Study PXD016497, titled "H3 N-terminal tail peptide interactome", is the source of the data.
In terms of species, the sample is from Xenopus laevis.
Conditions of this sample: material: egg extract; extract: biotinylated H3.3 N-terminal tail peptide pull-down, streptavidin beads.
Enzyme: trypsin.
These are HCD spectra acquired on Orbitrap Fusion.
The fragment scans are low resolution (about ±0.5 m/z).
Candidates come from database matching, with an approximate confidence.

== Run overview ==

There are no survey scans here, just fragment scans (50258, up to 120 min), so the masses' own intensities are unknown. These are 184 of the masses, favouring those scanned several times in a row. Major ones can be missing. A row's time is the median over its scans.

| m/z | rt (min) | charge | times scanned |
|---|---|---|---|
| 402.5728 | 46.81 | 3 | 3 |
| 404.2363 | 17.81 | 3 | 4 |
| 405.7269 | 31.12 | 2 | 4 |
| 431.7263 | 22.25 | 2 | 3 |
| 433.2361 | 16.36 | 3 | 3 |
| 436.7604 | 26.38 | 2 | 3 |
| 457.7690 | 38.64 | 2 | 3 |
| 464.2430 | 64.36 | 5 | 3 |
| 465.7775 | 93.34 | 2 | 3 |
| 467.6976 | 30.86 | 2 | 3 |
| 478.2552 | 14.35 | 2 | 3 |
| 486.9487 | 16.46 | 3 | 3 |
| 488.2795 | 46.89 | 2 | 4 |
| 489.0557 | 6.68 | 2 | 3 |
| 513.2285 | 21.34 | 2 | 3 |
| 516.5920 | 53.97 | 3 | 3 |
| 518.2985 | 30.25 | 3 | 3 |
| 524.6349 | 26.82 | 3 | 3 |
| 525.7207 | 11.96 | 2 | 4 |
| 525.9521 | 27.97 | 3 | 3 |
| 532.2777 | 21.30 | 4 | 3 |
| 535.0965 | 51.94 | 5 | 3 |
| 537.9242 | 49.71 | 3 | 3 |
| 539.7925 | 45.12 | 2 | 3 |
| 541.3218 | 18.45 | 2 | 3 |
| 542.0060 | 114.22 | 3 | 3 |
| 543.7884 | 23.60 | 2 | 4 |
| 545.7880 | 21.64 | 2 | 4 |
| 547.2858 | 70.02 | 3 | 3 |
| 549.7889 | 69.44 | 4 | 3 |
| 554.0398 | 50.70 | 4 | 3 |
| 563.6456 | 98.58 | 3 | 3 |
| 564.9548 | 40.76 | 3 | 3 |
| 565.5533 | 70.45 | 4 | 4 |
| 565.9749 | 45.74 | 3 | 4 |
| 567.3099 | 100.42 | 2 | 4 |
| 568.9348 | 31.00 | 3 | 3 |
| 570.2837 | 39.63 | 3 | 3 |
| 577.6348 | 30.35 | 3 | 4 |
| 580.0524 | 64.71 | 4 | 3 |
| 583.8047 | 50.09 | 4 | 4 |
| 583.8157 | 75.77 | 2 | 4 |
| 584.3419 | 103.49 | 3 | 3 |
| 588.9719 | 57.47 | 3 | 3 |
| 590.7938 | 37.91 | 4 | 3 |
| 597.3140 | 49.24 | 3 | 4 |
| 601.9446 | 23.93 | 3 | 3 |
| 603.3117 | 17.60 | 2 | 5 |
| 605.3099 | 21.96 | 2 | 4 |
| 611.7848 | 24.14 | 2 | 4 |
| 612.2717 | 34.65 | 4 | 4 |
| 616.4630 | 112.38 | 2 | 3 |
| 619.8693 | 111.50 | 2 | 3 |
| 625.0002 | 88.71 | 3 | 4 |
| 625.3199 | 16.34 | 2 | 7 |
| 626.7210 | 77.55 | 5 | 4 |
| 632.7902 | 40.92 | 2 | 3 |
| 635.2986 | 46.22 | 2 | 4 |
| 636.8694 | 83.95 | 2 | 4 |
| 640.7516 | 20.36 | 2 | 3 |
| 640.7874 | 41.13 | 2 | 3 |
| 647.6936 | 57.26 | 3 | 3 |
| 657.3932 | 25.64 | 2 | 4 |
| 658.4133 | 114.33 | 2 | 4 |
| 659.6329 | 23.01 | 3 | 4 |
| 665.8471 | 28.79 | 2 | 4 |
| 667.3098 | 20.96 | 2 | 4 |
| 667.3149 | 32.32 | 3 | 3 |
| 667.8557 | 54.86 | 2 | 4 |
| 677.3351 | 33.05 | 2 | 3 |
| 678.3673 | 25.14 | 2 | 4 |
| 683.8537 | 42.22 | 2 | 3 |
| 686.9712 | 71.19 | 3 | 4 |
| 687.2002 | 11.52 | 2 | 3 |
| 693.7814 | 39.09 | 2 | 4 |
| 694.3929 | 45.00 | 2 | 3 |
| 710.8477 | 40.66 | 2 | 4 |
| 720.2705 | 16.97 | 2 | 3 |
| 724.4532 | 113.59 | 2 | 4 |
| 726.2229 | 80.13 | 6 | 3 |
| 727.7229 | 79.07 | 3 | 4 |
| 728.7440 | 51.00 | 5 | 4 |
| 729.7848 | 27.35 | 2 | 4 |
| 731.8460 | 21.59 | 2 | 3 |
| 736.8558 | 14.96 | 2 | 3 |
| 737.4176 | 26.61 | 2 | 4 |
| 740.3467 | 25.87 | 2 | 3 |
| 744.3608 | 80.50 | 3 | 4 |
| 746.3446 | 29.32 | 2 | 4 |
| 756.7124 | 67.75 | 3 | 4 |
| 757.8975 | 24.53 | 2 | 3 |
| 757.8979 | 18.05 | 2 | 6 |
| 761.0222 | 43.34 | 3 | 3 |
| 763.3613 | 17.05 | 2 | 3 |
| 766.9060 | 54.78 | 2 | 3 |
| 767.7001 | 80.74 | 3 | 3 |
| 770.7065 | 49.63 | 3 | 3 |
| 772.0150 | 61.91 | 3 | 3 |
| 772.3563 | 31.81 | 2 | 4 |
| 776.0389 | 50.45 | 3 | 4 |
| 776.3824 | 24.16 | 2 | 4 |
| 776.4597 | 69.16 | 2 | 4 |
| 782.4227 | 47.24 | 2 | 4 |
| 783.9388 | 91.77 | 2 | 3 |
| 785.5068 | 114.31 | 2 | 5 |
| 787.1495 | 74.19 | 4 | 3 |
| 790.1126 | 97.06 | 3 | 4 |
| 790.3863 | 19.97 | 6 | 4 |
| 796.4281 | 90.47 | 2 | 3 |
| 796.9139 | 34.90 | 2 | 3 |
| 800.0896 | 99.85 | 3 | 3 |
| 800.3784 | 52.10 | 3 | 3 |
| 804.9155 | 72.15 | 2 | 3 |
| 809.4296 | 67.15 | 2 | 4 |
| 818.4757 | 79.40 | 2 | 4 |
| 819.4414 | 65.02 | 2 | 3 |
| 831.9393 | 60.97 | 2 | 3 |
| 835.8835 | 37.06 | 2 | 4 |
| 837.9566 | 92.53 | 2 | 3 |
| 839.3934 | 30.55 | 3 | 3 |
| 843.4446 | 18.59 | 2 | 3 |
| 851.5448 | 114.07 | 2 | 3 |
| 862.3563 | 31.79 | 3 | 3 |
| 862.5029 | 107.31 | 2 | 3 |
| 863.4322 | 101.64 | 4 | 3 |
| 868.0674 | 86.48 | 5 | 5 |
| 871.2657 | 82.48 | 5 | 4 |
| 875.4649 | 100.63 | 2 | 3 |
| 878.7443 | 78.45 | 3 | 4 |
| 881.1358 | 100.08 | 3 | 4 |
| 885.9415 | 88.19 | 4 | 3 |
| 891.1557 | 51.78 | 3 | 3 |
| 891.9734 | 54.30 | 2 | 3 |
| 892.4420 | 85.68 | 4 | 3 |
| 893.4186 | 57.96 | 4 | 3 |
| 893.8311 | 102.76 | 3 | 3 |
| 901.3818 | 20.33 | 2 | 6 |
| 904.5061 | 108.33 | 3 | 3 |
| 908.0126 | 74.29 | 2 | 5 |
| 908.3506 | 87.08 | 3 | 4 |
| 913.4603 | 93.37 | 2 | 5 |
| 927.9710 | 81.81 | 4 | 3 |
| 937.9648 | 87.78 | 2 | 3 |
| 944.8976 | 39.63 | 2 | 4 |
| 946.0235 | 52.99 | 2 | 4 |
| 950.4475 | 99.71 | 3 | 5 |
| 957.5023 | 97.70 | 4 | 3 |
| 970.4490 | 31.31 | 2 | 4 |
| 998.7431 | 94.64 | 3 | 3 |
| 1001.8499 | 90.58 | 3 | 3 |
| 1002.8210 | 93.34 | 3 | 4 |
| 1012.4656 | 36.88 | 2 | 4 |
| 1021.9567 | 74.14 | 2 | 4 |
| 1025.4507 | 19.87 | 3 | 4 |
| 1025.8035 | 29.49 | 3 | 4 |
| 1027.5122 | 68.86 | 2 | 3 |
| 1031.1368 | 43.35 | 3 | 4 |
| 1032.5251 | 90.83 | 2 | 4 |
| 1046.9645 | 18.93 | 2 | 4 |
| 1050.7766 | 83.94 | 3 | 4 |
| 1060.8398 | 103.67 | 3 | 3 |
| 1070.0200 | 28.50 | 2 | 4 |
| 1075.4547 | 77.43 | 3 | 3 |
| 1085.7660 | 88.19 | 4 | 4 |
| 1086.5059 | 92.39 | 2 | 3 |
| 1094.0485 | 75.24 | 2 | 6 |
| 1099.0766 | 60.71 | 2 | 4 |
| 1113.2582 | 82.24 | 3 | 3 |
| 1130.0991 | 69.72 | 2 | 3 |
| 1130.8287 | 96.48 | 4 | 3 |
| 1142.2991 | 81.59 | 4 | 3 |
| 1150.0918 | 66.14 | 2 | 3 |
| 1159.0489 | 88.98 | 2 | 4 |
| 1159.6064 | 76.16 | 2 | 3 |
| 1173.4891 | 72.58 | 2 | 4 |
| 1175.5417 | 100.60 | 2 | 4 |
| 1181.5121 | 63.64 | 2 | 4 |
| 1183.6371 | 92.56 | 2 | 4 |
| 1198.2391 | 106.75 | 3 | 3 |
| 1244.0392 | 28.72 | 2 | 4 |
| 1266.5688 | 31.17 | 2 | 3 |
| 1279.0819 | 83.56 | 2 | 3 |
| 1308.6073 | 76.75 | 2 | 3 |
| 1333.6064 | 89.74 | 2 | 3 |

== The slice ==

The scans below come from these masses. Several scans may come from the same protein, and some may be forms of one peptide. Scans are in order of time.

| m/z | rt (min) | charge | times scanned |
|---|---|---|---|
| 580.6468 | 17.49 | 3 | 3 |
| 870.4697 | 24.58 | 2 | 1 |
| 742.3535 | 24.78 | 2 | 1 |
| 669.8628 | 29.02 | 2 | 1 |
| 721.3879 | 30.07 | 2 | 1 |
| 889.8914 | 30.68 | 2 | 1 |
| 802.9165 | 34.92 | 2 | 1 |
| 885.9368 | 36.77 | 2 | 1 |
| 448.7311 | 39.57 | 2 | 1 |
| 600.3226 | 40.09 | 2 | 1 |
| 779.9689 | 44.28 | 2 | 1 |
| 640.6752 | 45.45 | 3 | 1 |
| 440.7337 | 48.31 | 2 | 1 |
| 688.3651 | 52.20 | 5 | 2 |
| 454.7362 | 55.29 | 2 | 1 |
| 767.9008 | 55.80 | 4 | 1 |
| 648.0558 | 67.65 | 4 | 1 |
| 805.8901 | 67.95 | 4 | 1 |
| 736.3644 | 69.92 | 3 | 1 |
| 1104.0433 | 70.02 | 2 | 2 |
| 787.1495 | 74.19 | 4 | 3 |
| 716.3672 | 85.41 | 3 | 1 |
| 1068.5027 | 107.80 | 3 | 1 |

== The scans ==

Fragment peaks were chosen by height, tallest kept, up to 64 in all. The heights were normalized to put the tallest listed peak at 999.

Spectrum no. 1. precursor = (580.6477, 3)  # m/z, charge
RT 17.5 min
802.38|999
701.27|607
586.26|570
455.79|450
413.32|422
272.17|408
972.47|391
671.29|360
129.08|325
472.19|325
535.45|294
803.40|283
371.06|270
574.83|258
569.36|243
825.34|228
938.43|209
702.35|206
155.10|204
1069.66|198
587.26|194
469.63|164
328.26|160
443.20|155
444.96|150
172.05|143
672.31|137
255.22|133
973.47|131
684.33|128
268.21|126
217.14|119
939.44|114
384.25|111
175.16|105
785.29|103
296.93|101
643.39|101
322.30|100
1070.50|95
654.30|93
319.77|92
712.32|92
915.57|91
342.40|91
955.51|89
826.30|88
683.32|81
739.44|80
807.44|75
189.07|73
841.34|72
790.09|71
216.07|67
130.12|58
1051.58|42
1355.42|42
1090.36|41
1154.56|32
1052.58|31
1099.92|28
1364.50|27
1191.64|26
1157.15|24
Interpreted peaks:
y1+	175.16
y2+	272.17
y3+	371.06
b8++	413.32
b4+	443.20
b9++	469.63
y4+	472.19
y10++	535.45
precursor-H2O+++	574.83
y5+	586.26
y5+ M+1	587.26
b6-NH3+	654.30
b6+	671.29
b6+ M+1	672.31
y6-H2O+	683.32
y6-NH3+	684.33
y6+	701.27
y6+ M+1	702.35
y7-NH3+	785.29
y7+	802.38
y7+ M+1	803.40
b8-H2O+	807.44
b8+	825.34
b8+ M+1	826.30
y8+	915.57
b9+	938.43
b9+ M+1	939.44
y9+	972.47
y9+ M+1	973.47
y10-H2O+	1051.58
y10-H2O+ M+1	1052.58
b11+	1154.56
ID: KGEKDIPGLTDNTVPR - 0.99

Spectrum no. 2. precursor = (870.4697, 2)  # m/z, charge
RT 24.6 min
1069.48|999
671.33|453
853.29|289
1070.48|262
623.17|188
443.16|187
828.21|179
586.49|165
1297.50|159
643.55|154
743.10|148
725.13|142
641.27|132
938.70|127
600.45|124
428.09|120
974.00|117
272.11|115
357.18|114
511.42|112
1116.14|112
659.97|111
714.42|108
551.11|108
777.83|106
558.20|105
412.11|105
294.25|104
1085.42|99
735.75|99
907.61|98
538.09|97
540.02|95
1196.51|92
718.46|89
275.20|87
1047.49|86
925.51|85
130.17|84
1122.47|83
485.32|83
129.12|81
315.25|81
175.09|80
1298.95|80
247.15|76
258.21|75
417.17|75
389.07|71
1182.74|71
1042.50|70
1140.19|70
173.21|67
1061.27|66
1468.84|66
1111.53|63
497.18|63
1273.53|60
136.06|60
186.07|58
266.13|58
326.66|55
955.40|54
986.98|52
The same neutral mass as scan 1, in a different charge state, but 7 min later. The peaks in common include that scan's b4+, b6+, y1+ and y2+.
Interpreted peaks:
y1+	175.09
b2+	186.07
y2+	272.11
b3+	315.25
b4+	443.16
b5+	558.20
b6+	671.33
y14++	777.83
y9-NH3+	955.40
y10+	1069.48
y10+ M+1	1070.48
y11+	1182.74
y12+	1297.50
b14+	1468.84
ID: KGEKDIPGLTDNTVPR - 0.99

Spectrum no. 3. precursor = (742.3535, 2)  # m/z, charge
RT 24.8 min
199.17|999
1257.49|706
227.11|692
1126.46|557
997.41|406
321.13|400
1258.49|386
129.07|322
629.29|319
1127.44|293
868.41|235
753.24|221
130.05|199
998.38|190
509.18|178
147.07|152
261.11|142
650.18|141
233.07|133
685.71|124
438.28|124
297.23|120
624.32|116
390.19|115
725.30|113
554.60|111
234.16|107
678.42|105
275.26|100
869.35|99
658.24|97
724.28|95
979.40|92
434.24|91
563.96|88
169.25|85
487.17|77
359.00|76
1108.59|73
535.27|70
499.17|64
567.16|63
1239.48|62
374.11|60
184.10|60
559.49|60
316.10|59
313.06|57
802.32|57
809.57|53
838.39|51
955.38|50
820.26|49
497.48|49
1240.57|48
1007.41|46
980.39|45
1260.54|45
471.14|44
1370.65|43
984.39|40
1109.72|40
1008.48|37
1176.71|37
Interpreted peaks:
y1-H2O+	129.07
y1+	147.07
a2+	199.17
b2+	227.11
y2+	275.26
y3+	438.28
b4+	487.17
y8++	499.17
y4+	509.18
y9++	563.96
y5+	624.32
y10++	629.29
y11++	685.71
y6+	753.24
y7+	868.41
y7+ M+1	869.35
y8-H2O+	979.40
y8+	997.41
y8+ M+1	998.38
y9-H2O+	1108.59
y9-H2O+ M+1	1109.72
y9+	1126.46
y9+ M+1	1127.44
y10-H2O+	1239.48
y10+	1257.49
y10+ M+1	1258.49
y11+	1370.65
ID: LLMEEDEDAYKK - 0.99

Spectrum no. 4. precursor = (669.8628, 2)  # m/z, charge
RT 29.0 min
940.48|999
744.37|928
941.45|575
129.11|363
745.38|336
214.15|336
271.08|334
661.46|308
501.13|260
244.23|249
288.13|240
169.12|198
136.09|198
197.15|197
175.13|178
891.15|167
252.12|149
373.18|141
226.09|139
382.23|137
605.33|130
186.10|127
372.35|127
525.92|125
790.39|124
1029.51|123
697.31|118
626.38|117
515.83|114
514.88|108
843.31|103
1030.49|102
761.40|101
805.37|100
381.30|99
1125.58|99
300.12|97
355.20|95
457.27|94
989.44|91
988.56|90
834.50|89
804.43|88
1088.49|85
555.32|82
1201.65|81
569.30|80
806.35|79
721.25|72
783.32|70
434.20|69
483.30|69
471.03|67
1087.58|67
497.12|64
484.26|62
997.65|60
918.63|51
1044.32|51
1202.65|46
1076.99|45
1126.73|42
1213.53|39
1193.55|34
Interpreted peaks:
y1-H2O+	129.11
a2+	186.10
b2-NH3+	197.15
b2+	214.15
y2-H2O+	226.09
y2+	244.23
b3+	271.08
y3-NH3+	355.20
y3+	372.35
b4-H2O+	381.30
b4-NH3+	382.23
y8++	471.03
y4-NH3+	483.30
y6+	744.37
y6+ M+1	745.38
y7+	843.31
y8+	940.48
y8+ M+1	941.45
y10+	1125.58
y10+ M+1	1126.73
ID: VNGQPVPFQQPK - 0.99

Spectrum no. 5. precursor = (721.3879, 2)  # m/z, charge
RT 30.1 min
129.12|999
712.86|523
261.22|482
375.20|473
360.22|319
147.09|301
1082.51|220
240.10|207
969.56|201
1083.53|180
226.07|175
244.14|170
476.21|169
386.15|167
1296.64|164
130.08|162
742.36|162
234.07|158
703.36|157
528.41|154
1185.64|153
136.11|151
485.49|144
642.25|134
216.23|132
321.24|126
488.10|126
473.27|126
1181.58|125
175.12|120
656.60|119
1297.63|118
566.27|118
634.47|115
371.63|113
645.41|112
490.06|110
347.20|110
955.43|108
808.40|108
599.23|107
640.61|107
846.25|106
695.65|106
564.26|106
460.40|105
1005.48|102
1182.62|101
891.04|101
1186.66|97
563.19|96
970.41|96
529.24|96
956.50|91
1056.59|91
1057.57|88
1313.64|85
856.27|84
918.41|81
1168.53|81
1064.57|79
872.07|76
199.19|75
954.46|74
Interpreted peaks:
y1-H2O+	129.12
Imm-Y	136.11
y1+	147.09
b2-NH3+	240.10
y2-NH3+	244.14
y2+	261.22
y3+	360.22
b3+	386.15
y4+	473.27
y6+	645.41
precursor-H2O++	712.86
y7+	808.40
y8+	955.43
b8+	969.56
b8+ M+1	970.41
y9+	1056.59
b9-H2O+	1064.57
b9+	1082.51
b9+ M+1	1083.53
b10+	1181.58
b10+ M+1	1182.62
y10+	1185.64
y10+ M+1	1186.66
y11-NH3+	1296.64
y11-NH3+ M+1	1297.63
y11+	1313.64
ID: KQETFYTAIVNK - 0.99

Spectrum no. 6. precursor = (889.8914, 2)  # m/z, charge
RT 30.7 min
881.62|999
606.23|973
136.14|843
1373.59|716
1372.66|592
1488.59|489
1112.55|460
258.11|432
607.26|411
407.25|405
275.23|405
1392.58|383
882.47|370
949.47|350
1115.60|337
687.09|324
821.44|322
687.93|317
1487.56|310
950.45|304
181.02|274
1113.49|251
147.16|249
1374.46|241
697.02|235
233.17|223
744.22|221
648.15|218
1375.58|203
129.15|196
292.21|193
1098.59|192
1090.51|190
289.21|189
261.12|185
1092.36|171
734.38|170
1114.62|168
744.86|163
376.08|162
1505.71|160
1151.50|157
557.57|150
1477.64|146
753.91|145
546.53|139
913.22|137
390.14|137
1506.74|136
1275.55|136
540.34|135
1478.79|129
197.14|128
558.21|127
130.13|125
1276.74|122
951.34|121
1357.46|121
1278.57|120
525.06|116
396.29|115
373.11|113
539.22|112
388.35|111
Interpreted peaks:
b2-NH3+	275.23
y3+	289.21
b2+	292.21
b3-NH3+	390.14
b3+	407.25
y6+	606.23
y6+ M+1	607.26
y12++	687.09
y7+	734.38
y8+	821.44
y9+	949.47
y10+	1112.55
y10+ M+1	1113.49
y11+	1275.55
y11+ M+1	1276.74
y12+	1372.66
y13+	1487.56
ID: YQDPYYQSQPGYGGR - 0.99

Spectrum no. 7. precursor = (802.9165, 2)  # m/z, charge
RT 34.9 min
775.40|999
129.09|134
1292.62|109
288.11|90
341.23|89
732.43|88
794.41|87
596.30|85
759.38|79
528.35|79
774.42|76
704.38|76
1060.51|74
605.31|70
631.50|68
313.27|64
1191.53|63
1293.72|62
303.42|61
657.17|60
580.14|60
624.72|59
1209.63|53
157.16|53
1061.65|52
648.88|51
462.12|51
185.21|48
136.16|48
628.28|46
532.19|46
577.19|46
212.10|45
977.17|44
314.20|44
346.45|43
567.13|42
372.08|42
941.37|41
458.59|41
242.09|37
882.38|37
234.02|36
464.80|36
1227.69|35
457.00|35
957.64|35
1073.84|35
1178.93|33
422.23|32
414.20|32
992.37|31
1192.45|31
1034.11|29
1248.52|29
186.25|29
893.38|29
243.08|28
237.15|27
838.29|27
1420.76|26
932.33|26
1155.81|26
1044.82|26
Interpreted peaks:
y1-H2O+	129.09
a2+	157.16
b2+	185.21
b3+	313.27
b4+	414.20
b5-NH3+	528.35
y4+	532.19
y10++	596.30
y5-NH3+	628.28
y9+	1060.51
y9+ M+1	1061.65
y10+	1191.53
y10+ M+1	1192.45
y11+	1292.62
y11+ M+1	1293.72
y12+	1420.76
ID: AIQTMNGMLLNDRK - 0.90

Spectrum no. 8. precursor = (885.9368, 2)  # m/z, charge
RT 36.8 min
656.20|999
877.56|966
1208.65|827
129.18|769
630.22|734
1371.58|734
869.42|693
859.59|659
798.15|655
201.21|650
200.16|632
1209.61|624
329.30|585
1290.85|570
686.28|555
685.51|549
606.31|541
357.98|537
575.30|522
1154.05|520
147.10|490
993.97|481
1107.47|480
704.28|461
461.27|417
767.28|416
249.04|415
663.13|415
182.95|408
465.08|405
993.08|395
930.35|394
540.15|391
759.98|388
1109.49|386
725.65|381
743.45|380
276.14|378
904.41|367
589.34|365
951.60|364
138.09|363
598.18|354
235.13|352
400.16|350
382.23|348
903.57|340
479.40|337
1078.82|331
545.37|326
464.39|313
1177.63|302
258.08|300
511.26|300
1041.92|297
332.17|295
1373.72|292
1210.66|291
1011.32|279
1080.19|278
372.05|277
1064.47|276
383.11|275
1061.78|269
Interpreted peaks:
y1+	147.10
b2+	201.21
y3+	332.17
b4-H2O+	382.23
b4+	400.16
y4+	461.27
y5+	575.30
y8+	903.57
y10+	1107.47
y11+	1208.65
y11+ M+1	1209.61
y12+	1371.58
ID: VTAQYTGFTVQNEANK - 0.99

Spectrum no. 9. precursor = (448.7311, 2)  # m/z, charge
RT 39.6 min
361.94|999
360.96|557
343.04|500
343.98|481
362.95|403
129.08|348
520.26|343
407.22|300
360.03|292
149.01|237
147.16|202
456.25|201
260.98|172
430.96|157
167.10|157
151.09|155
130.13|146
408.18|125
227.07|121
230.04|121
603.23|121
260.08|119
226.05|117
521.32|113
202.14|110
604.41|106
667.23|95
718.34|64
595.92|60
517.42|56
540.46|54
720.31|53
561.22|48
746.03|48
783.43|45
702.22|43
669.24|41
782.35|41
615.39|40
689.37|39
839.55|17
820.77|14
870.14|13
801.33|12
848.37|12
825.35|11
Interpreted peaks:
y1-H2O+	129.08
y1+	147.16
a2+	202.14
b2+	230.04
y2+	260.08
b3-NH3+	360.03
y3+	407.22
y4+	520.26
y4+ M+1	521.32
y5+	667.23
y6+	782.35
ID: NDFIM(+15.99)LK - 0.90 or NDFIM(+15.99)IK - 0.05

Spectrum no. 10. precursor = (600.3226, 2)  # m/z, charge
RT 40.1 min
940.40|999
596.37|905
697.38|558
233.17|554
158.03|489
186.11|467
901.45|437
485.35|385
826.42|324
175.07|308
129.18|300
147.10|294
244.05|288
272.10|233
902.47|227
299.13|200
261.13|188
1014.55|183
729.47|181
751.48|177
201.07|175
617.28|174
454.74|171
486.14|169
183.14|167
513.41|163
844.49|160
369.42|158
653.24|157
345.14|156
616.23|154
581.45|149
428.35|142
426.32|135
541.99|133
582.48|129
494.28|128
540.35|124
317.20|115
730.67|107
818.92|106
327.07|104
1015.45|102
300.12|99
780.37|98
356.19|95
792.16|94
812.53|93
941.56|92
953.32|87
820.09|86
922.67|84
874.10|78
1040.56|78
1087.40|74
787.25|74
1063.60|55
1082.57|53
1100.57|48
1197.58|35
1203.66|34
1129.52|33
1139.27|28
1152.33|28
Interpreted peaks:
y1-H2O+	129.18
y1+	147.10
a2+	158.03
b2+	186.11
b3+	299.13
y3+	317.20
b4+	356.19
y6+	616.23
y7+	729.47
y8+	844.49
y9+	901.45
y9+ M+1	902.47
y10+	1014.55
y10+ M+1	1015.45
ID: NALGDIGNQIGK - 0.99

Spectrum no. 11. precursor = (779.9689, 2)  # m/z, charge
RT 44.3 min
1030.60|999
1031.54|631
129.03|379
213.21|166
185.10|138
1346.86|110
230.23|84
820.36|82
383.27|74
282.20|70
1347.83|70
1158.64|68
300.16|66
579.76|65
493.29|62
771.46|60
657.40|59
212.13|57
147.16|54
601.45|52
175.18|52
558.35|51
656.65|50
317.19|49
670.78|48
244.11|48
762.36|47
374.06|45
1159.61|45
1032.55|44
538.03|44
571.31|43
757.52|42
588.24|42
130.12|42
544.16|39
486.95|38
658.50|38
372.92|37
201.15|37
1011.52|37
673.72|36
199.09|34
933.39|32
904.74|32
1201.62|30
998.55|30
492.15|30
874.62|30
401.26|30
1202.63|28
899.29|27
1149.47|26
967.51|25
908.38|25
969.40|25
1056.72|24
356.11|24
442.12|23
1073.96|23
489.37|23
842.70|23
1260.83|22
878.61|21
Interpreted peaks:
y1+	175.18
a2+	185.10
b2+	213.21
b3-H2O+	282.20
b3+	300.16
y3-H2O+	356.11
y3+	374.06
b4-H2O+	383.27
b4+	401.26
y5+	558.35
y6+	657.40
y7+	820.36
y9+	1030.60
y9+ M+1	1031.54
y10+	1158.64
y10+ M+1	1159.61
y12+	1346.86
y12+ M+1	1347.83
ID: IVSTKPLYVALAQR - 0.99

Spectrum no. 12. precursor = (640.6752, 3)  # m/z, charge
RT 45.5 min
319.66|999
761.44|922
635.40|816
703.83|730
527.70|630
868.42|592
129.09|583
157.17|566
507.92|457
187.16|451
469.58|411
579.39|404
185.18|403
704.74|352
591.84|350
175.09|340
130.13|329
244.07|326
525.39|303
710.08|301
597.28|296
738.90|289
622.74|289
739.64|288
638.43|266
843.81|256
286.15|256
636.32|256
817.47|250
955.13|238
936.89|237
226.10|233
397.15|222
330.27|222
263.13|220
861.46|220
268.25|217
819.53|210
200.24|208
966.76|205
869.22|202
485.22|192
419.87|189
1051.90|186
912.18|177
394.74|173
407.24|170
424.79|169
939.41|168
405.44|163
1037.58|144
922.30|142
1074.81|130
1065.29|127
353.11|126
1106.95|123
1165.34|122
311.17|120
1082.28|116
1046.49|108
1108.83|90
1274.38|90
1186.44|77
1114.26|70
Interpreted peaks:
a2+ or y1-H2O+	157.17
y1+	175.09
b2+	185.18
y4++	263.13
b3-H2O+	268.25
b3+	286.15
b8-H2O++	424.79
y12+++	469.58
y13+++	507.92
y4+	525.39
y9++	527.70
y15+++	579.39
y10++	591.84
y11++	635.40
y5+	638.43
y12++	703.83
y13++	761.44
y15++	868.42
y9-NH3+	1037.58
ID: ALTIDHSQPFGDLPRPR - 0.99

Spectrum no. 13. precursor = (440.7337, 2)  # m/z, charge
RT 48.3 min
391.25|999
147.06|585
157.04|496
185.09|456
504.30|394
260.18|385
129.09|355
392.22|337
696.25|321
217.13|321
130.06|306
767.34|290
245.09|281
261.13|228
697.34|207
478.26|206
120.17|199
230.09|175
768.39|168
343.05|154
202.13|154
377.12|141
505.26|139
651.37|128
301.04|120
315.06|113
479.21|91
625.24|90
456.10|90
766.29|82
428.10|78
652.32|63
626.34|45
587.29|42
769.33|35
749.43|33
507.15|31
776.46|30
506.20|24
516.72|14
Relative to scan 9, this peptide measures about 15.99 Da lighter. Recurring here: that scan's b2+, y1+ and y2+. Shifted by that mass: scan 9's y3+ to 391.25, y4+ to 504.30, y5+ to 651.37, y6+ to 766.29.
Interpreted peaks:
Imm-F	120.17
y1-H2O+	129.09
y1+	147.06
a2+	202.13
b2+	230.09
y2+	260.18
b3+	377.12
y3+	391.25
y3+ M+1	392.22
y4+	504.30
y4+ M+1	505.26
y5+	651.37
y5+ M+1	652.32
y6-NH3+	749.43
y6+	766.29
ID: NDFIMLK - 0.90 or NDFIMIK - 0.05

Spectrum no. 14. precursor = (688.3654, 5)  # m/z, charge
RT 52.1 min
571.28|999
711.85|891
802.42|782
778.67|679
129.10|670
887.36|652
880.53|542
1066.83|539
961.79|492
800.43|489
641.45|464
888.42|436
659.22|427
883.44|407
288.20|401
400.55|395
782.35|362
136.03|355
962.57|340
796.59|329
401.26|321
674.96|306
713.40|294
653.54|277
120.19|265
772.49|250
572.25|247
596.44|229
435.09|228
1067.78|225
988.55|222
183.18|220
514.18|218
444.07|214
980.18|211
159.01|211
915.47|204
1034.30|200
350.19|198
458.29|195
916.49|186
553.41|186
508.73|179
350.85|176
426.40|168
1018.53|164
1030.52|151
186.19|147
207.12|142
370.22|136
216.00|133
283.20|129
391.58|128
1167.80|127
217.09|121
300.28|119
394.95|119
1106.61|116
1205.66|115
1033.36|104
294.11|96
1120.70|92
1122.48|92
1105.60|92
Interpreted peaks:
Imm-F	120.19
Imm-Y	136.03
y2+	288.20
y6++	350.19
b3+	370.22
y8++	458.29
y4+	514.18
b10++	553.41
y5+	571.28
y5+ M+1	572.25
y17+++	641.45
y21+++	778.67
b7-H2O+	782.35
y7+	800.43
y22+++ or y15-H2O++	802.42
y24+++ or b24+++	880.53
b8+	887.36
b8+ M+1	888.42
y8+	915.47
y17++	961.79
y18++	1018.53
y19++	1066.83
b10+	1105.60
b20++	1120.70
b22++	1205.66
ID: NVREATESFASNPIHYRPVAVALDTKGPEIR - 0.99

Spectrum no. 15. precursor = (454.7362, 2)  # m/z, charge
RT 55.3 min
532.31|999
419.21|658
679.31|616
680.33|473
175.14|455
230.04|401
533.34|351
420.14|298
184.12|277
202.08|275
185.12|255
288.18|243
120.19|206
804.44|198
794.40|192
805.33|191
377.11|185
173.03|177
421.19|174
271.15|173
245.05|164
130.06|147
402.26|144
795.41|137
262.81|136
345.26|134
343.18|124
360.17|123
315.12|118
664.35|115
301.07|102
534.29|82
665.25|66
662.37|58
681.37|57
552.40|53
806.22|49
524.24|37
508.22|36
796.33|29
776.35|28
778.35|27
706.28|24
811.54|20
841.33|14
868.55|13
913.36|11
Interpreted peaks:
Imm-F	120.19
y1+	175.14
a2+	202.08
b2+	230.04
y2-NH3+	271.15
y2+	288.18
b3-NH3+	360.17
b3+	377.11
y3-NH3+	402.26
y3+	419.21
y4+	532.31
y4+ M+1	533.34
y5-NH3+	662.37
y5+	679.31
a6+	706.28
y6-H2O+	776.35
y6+	794.40
ID: NDFLMLR - 0.99

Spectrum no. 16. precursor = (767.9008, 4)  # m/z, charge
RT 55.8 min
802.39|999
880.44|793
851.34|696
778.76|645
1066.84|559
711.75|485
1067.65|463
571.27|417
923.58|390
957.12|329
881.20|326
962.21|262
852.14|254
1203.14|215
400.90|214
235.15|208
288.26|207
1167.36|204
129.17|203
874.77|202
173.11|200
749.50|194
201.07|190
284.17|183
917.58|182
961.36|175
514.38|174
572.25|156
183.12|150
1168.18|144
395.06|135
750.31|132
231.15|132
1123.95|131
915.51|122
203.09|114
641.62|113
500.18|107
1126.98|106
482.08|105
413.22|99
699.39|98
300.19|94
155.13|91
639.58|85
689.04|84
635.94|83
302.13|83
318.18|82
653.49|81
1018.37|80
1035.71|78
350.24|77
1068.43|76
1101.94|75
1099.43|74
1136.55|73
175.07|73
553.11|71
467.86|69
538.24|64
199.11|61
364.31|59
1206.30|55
Relative to scan 14, this peptide measures about 369.22 Da lighter. The peaks in common include that scan's y5+, y6++, y8+, y17++, y17+++, y18++, y19++ and y21+++.
Interpreted peaks:
a2+	173.11
y1+	175.07
b2-H2O+	183.12
b2+	201.07
b3-H2O+	284.17
y2+	288.26
b3+	302.13
y6++	350.24
y7++	400.90
b4-H2O+	413.22
b5-H2O+	500.18
y4+	514.38
y5-H2O+	553.11
y5+	571.27
y5+ M+1	572.25
y17+++	641.62
y6+	699.39
y19+++	711.75
y20+++	749.50
y21+++	778.76
b14++ or y22+++	802.39
b15++ or y23+++	851.34
y24+++	880.44
y8+	915.51
y25+++	923.58
y26+++	957.12
y17++	961.36
y18++	1018.37
y19++	1066.84
y10+	1099.43
y20++	1123.95
y21++	1167.36
y22++	1203.14
ID: EATESFASNPIHYRPVAVALDTKGPEIR - 0.99

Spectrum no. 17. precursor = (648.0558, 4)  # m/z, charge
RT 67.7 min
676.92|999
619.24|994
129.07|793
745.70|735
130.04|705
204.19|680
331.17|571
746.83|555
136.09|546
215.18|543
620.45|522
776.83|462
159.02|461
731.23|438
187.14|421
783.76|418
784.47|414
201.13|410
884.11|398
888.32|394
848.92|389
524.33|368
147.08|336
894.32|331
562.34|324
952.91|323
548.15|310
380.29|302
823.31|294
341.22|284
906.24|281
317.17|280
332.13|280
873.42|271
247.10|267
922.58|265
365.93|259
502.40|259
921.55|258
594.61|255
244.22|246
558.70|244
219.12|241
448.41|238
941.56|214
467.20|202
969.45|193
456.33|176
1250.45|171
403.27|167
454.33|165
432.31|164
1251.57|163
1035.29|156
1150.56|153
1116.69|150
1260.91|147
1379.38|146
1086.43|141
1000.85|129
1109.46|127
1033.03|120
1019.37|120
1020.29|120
Interpreted peaks:
y1-H2O+	129.07
y1+	147.08
Imm-W	159.02
b2+	201.13
y2+	204.19
b4++	219.12
y3+	317.17
y4+	432.31
b11++ or y11++	619.24
y12++ or b12++	676.92
y14++	783.76
b7+	823.31
y16++	884.11
b8+	894.32
b17-H2O++	969.45
y10+	1150.56
ID: EAVHEAWAEDVDSRVNFAMDIGK - 0.99

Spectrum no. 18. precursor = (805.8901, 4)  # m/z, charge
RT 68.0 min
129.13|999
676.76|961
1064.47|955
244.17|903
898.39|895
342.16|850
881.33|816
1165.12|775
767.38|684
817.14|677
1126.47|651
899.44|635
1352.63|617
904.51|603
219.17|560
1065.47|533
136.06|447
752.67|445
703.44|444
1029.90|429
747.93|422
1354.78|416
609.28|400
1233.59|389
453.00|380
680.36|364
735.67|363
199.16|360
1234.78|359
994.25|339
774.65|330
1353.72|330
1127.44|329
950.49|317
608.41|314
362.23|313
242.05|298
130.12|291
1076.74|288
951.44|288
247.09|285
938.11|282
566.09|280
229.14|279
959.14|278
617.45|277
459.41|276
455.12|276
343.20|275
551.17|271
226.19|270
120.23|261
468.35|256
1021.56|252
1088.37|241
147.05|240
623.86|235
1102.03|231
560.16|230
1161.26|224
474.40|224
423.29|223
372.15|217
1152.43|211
Interpreted peaks:
a2+ or y1-H2O+	129.13
Imm-Y	136.06
y1+	147.05
b8++	453.00
b10++	560.16
b11++	617.45
y11++	623.86
y20+++	735.67
y14++	752.67
y15++	817.14
y16++	881.33
b8+	904.51
y17++	938.11
y18++	994.25
b21++	1152.43
b11+	1233.59
b11+ M+1	1234.78
ID: VGNRYQADITDLLEEGAEDGRDQANLETK - 0.90

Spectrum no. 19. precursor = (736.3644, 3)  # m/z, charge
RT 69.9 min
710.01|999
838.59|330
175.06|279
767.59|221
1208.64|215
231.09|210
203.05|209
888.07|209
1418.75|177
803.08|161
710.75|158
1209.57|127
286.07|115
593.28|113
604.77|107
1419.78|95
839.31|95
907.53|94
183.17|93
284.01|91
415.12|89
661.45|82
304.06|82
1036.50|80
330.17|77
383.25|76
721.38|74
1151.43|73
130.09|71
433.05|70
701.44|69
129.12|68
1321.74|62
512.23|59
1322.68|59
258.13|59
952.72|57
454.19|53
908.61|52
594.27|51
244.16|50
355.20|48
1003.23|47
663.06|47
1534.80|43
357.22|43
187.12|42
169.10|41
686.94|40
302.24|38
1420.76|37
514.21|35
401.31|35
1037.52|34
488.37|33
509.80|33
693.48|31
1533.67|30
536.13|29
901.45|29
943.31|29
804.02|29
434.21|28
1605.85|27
Interpreted peaks:
y1+	175.06
y3++	187.12
b2+	203.05
b3-H2O+	286.07
b3+	304.06
y3-H2O+	355.20
b4-H2O+	415.12
b4+	433.05
b4+ M+1	434.21
y7++	454.19
b5-H2O+	514.21
y5+	593.28
y5+ M+1	594.27
y10++	604.77
y11++	661.45
y12++	710.01
y6+	721.38
y13++	767.59
y14++	803.08
y15++	838.59
y16++	888.07
y7+	907.53
y7+ M+1	908.61
y17++	952.72
y18++	1003.23
y8+	1036.50
y8+ M+1	1037.52
y9+	1151.43
y10+	1208.64
y10+ M+1	1209.57
y11+	1321.74
y11+ M+1	1322.68
y12+	1418.75
y12+ M+1	1419.78
y13+	1533.67
ID: MATEVAADPLGDEWKGYVVR - 0.99

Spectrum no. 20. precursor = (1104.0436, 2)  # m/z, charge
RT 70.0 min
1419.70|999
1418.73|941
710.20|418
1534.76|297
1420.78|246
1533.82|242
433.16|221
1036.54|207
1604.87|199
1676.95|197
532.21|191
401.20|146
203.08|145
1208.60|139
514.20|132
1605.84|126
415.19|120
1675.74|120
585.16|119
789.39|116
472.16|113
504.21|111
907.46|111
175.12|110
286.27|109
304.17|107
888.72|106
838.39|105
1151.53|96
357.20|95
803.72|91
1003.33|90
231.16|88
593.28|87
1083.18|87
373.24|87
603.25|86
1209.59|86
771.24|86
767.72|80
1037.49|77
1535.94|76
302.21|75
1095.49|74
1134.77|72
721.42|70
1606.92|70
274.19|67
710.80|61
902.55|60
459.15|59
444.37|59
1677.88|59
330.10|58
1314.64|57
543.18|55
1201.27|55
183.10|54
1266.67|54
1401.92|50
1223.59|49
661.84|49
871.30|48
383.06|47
The same neutral mass as scan 19, in a different charge state and at about the same time. The peaks in common include that scan's y9+, y10+, y11++, y12+, y12++, y13+, y15++ and y18++.
Interpreted peaks:
y1+ or a2+	175.12
b2+	203.08
y2+	274.19
b3+	304.17
y3+	373.24
b4-H2O+	415.19
b4+	433.16
a5+	504.21
b5-H2O+	514.20
b5+	532.21
b6-H2O+	585.16
y5+	593.28
b6+	603.25
y11++	661.84
y12++	710.20
y6+	721.42
b8-H2O+	771.24
b8+	789.39
y15++	838.39
y7+	907.46
y18++	1003.33
y8+	1036.54
y8+ M+1	1037.49
y9+	1151.53
y10+	1208.60
y10+ M+1	1209.59
y12+	1418.73
y12+ M+1	1419.70
y13+	1533.82
y14+	1604.87
y14+ M+1	1605.84
y15+	1675.74
ID: MATEVAADPLGDEWKGYVVR - 0.99

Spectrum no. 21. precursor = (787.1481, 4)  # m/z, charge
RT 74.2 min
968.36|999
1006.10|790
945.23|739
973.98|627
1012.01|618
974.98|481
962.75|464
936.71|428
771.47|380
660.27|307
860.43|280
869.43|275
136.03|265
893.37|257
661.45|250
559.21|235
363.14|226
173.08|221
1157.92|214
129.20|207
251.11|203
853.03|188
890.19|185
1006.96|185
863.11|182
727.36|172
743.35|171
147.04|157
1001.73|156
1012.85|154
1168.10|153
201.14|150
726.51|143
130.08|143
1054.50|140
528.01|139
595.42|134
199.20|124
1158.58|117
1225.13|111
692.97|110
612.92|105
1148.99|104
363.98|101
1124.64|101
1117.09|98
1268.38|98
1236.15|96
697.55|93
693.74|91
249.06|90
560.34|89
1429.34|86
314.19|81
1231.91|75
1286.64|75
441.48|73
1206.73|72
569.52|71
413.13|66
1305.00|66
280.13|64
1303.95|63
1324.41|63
Interpreted peaks:
Imm-Y	136.03
y1+	147.04
b2+	251.11
a3+	280.13
b7++	413.13
y4+	569.52
y5+	697.55
b19++	968.36
b21++	1054.50
b24++	1225.13
y24-H2O++	1286.64
ID: IHGTFHMQKLAGNSAASSPNGQTLQKMYK - 0.90

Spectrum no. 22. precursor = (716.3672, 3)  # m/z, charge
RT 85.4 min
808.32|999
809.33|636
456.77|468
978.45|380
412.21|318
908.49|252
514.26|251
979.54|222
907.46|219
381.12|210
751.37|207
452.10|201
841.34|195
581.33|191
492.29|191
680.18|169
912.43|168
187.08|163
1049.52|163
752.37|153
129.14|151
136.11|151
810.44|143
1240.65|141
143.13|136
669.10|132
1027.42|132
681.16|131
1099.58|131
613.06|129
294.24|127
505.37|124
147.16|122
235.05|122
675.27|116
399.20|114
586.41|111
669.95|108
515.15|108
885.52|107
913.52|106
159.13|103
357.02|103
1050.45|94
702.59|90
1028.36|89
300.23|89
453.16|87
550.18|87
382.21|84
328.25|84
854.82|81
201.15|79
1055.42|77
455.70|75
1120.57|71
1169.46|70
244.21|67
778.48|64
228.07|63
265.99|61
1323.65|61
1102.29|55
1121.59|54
Interpreted peaks:
y1-H2O+	129.14
y1+	147.16
a2+	159.13
b2+	187.08
b3-H2O+	265.99
y2+	294.24
y3+	381.12
y4+	452.10
b11++	550.18
y5+	581.33
y6+	680.18
y7+	751.37
y8+	808.32
y8+ M+1	809.33
y9+	907.46
y10+	978.45
y10+ M+1	979.54
b10+	1027.42
b10+ M+1	1028.36
y11+	1049.52
y11+ M+1	1050.45
y12+	1120.57
y12+ M+1	1121.59
b12+	1169.46
b13+	1240.65
ID: VSPLTSDPTEAAAVGAVEASFK - 0.99

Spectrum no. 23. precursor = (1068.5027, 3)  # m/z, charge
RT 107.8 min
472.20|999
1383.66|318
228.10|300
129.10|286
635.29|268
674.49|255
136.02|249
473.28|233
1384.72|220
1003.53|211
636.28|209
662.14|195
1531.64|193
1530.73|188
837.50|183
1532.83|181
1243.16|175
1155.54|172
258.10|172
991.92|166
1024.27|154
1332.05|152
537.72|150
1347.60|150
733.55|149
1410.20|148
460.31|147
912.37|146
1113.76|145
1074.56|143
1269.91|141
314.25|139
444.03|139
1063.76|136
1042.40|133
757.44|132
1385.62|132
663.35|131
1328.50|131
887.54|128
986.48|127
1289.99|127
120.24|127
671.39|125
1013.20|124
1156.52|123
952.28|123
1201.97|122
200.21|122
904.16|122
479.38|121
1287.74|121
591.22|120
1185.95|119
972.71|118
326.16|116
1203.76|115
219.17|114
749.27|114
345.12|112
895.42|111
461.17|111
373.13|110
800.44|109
Interpreted peaks:
Imm-F	120.24
y1-H2O+	129.10
Imm-Y	136.02
b4-H2O+	345.12
y4+	472.20
y4+ M+1	473.28
b6+	591.22
y5+ or y11++	635.29
b14++	674.49
y7+ or b17++	837.50
b10-NH3+	986.48
b10+	1003.53
b11+	1074.56
y10+	1155.54
y10+ M+1	1156.52
b14+	1347.60
y13+	1383.66
y13+ M+1	1384.72
y14+	1530.73
y14+ M+1	1531.64
ID: AYAGDIANQVASDAVQVFGGNGFNSDYPVEK - 0.90

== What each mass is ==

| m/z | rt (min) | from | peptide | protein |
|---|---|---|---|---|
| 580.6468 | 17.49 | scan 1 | KGEKDIPGLTDNTVPR | rps6 |
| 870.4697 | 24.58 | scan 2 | KGEKDIPGLTDNTVPR | rps6 |
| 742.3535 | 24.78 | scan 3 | LLMEEDEDAYKK | rpl5-a (or a close relative) |
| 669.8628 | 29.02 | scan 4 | VNGQPVPFQQPK | Proliferation-associated SNF2-like protein (A0A974HBG5) |
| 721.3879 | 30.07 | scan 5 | KQETFYTAIVNK | Proliferation-associated SNF2-like protein (A0A974HBG5) |
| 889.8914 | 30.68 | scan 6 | YQDPYYQSQPGYGGR | lpp.L |
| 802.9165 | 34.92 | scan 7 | AIQTMNGMLLNDRK | epabp-a (or a close relative) |
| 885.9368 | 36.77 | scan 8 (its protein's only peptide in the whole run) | VTAQYTGFTVQNEANK | fgb.L (rests on one peptide) |
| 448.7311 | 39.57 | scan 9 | NDFIM(+15.99)LK | rpl3.L |
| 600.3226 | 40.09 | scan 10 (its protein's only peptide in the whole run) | NALGDIGNQIGK | ccnb1.S (rests on one peptide) |
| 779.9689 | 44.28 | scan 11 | IVSTKPLYVALAQR | epabp-a (or a close relative) |
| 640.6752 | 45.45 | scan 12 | ALTIDHSQPFGDLPRPR | akt1s1.L |
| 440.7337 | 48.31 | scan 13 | NDFIMLK | rpl3.L |
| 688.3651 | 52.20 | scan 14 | NVREATESFASNPIHYRPVAVALDTKGPEIR | a variant or close relative of pkm |
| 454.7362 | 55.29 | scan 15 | NDFLMLR | a variant or close relative of rpl3.L |
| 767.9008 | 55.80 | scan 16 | EATESFASNPIHYRPVAVALDTKGPEIR | a variant or close relative of pkm |
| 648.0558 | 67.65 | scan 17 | EAVHEAWAEDVDSRVNFAMDIGK | pkm |
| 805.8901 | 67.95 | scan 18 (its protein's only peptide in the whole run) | VGNRYQADITDLLEEGAEDGRDQANLETK | mta1.S (rests on one peptide) |
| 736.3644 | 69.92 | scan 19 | MATEVAADPLGDEWKGYVVR | rps6 |
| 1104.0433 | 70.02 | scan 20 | MATEVAADPLGDEWKGYVVR | rps6 |
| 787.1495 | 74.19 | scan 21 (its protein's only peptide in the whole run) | IHGTFHMQKLAGNSAASSPNGQTLQKMYK | znf423.L (rests on one peptide) |
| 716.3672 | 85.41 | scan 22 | VSPLTSDPTEAAAVGAVEASFK | a variant or close relative of pkm |
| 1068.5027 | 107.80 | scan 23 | AYAGDIANQVASDAVQVFGGNGFNSDYPVEK | acadm.L |

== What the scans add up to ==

- Scans 1, 2, 19 and 20: 2 peptides of Small ribosomal subunit protein eS6 (rps6, P39017). These scans cover residues 32-51 and 116-131 of its 249 residues.
- Scans 4 and 5: 2 peptides of Proliferation-associated SNF2-like protein (XELAEV_18034801mg, A0A974HBG5). These scans cover residues 203-214 and 473-484 of its 838 residues.
- Scans 7 and 11: 2 peptides of Embryonic polyadenylate-binding protein A (epabp-a, Q98SP8). These scans cover residues 154-167 and 357-370 of its 629 residues. Each could also come from a close relative.
- Scans 9, 13 and 15: 2 peptides of Large ribosomal subunit protein uL3 (rpl3.L, Q7ZYR1) or of its close relatives.
- Scans 14, 16, 17 and 22: 4 peptides of Pyruvate kinase PKM (pkm, Q92122) or of its close relatives.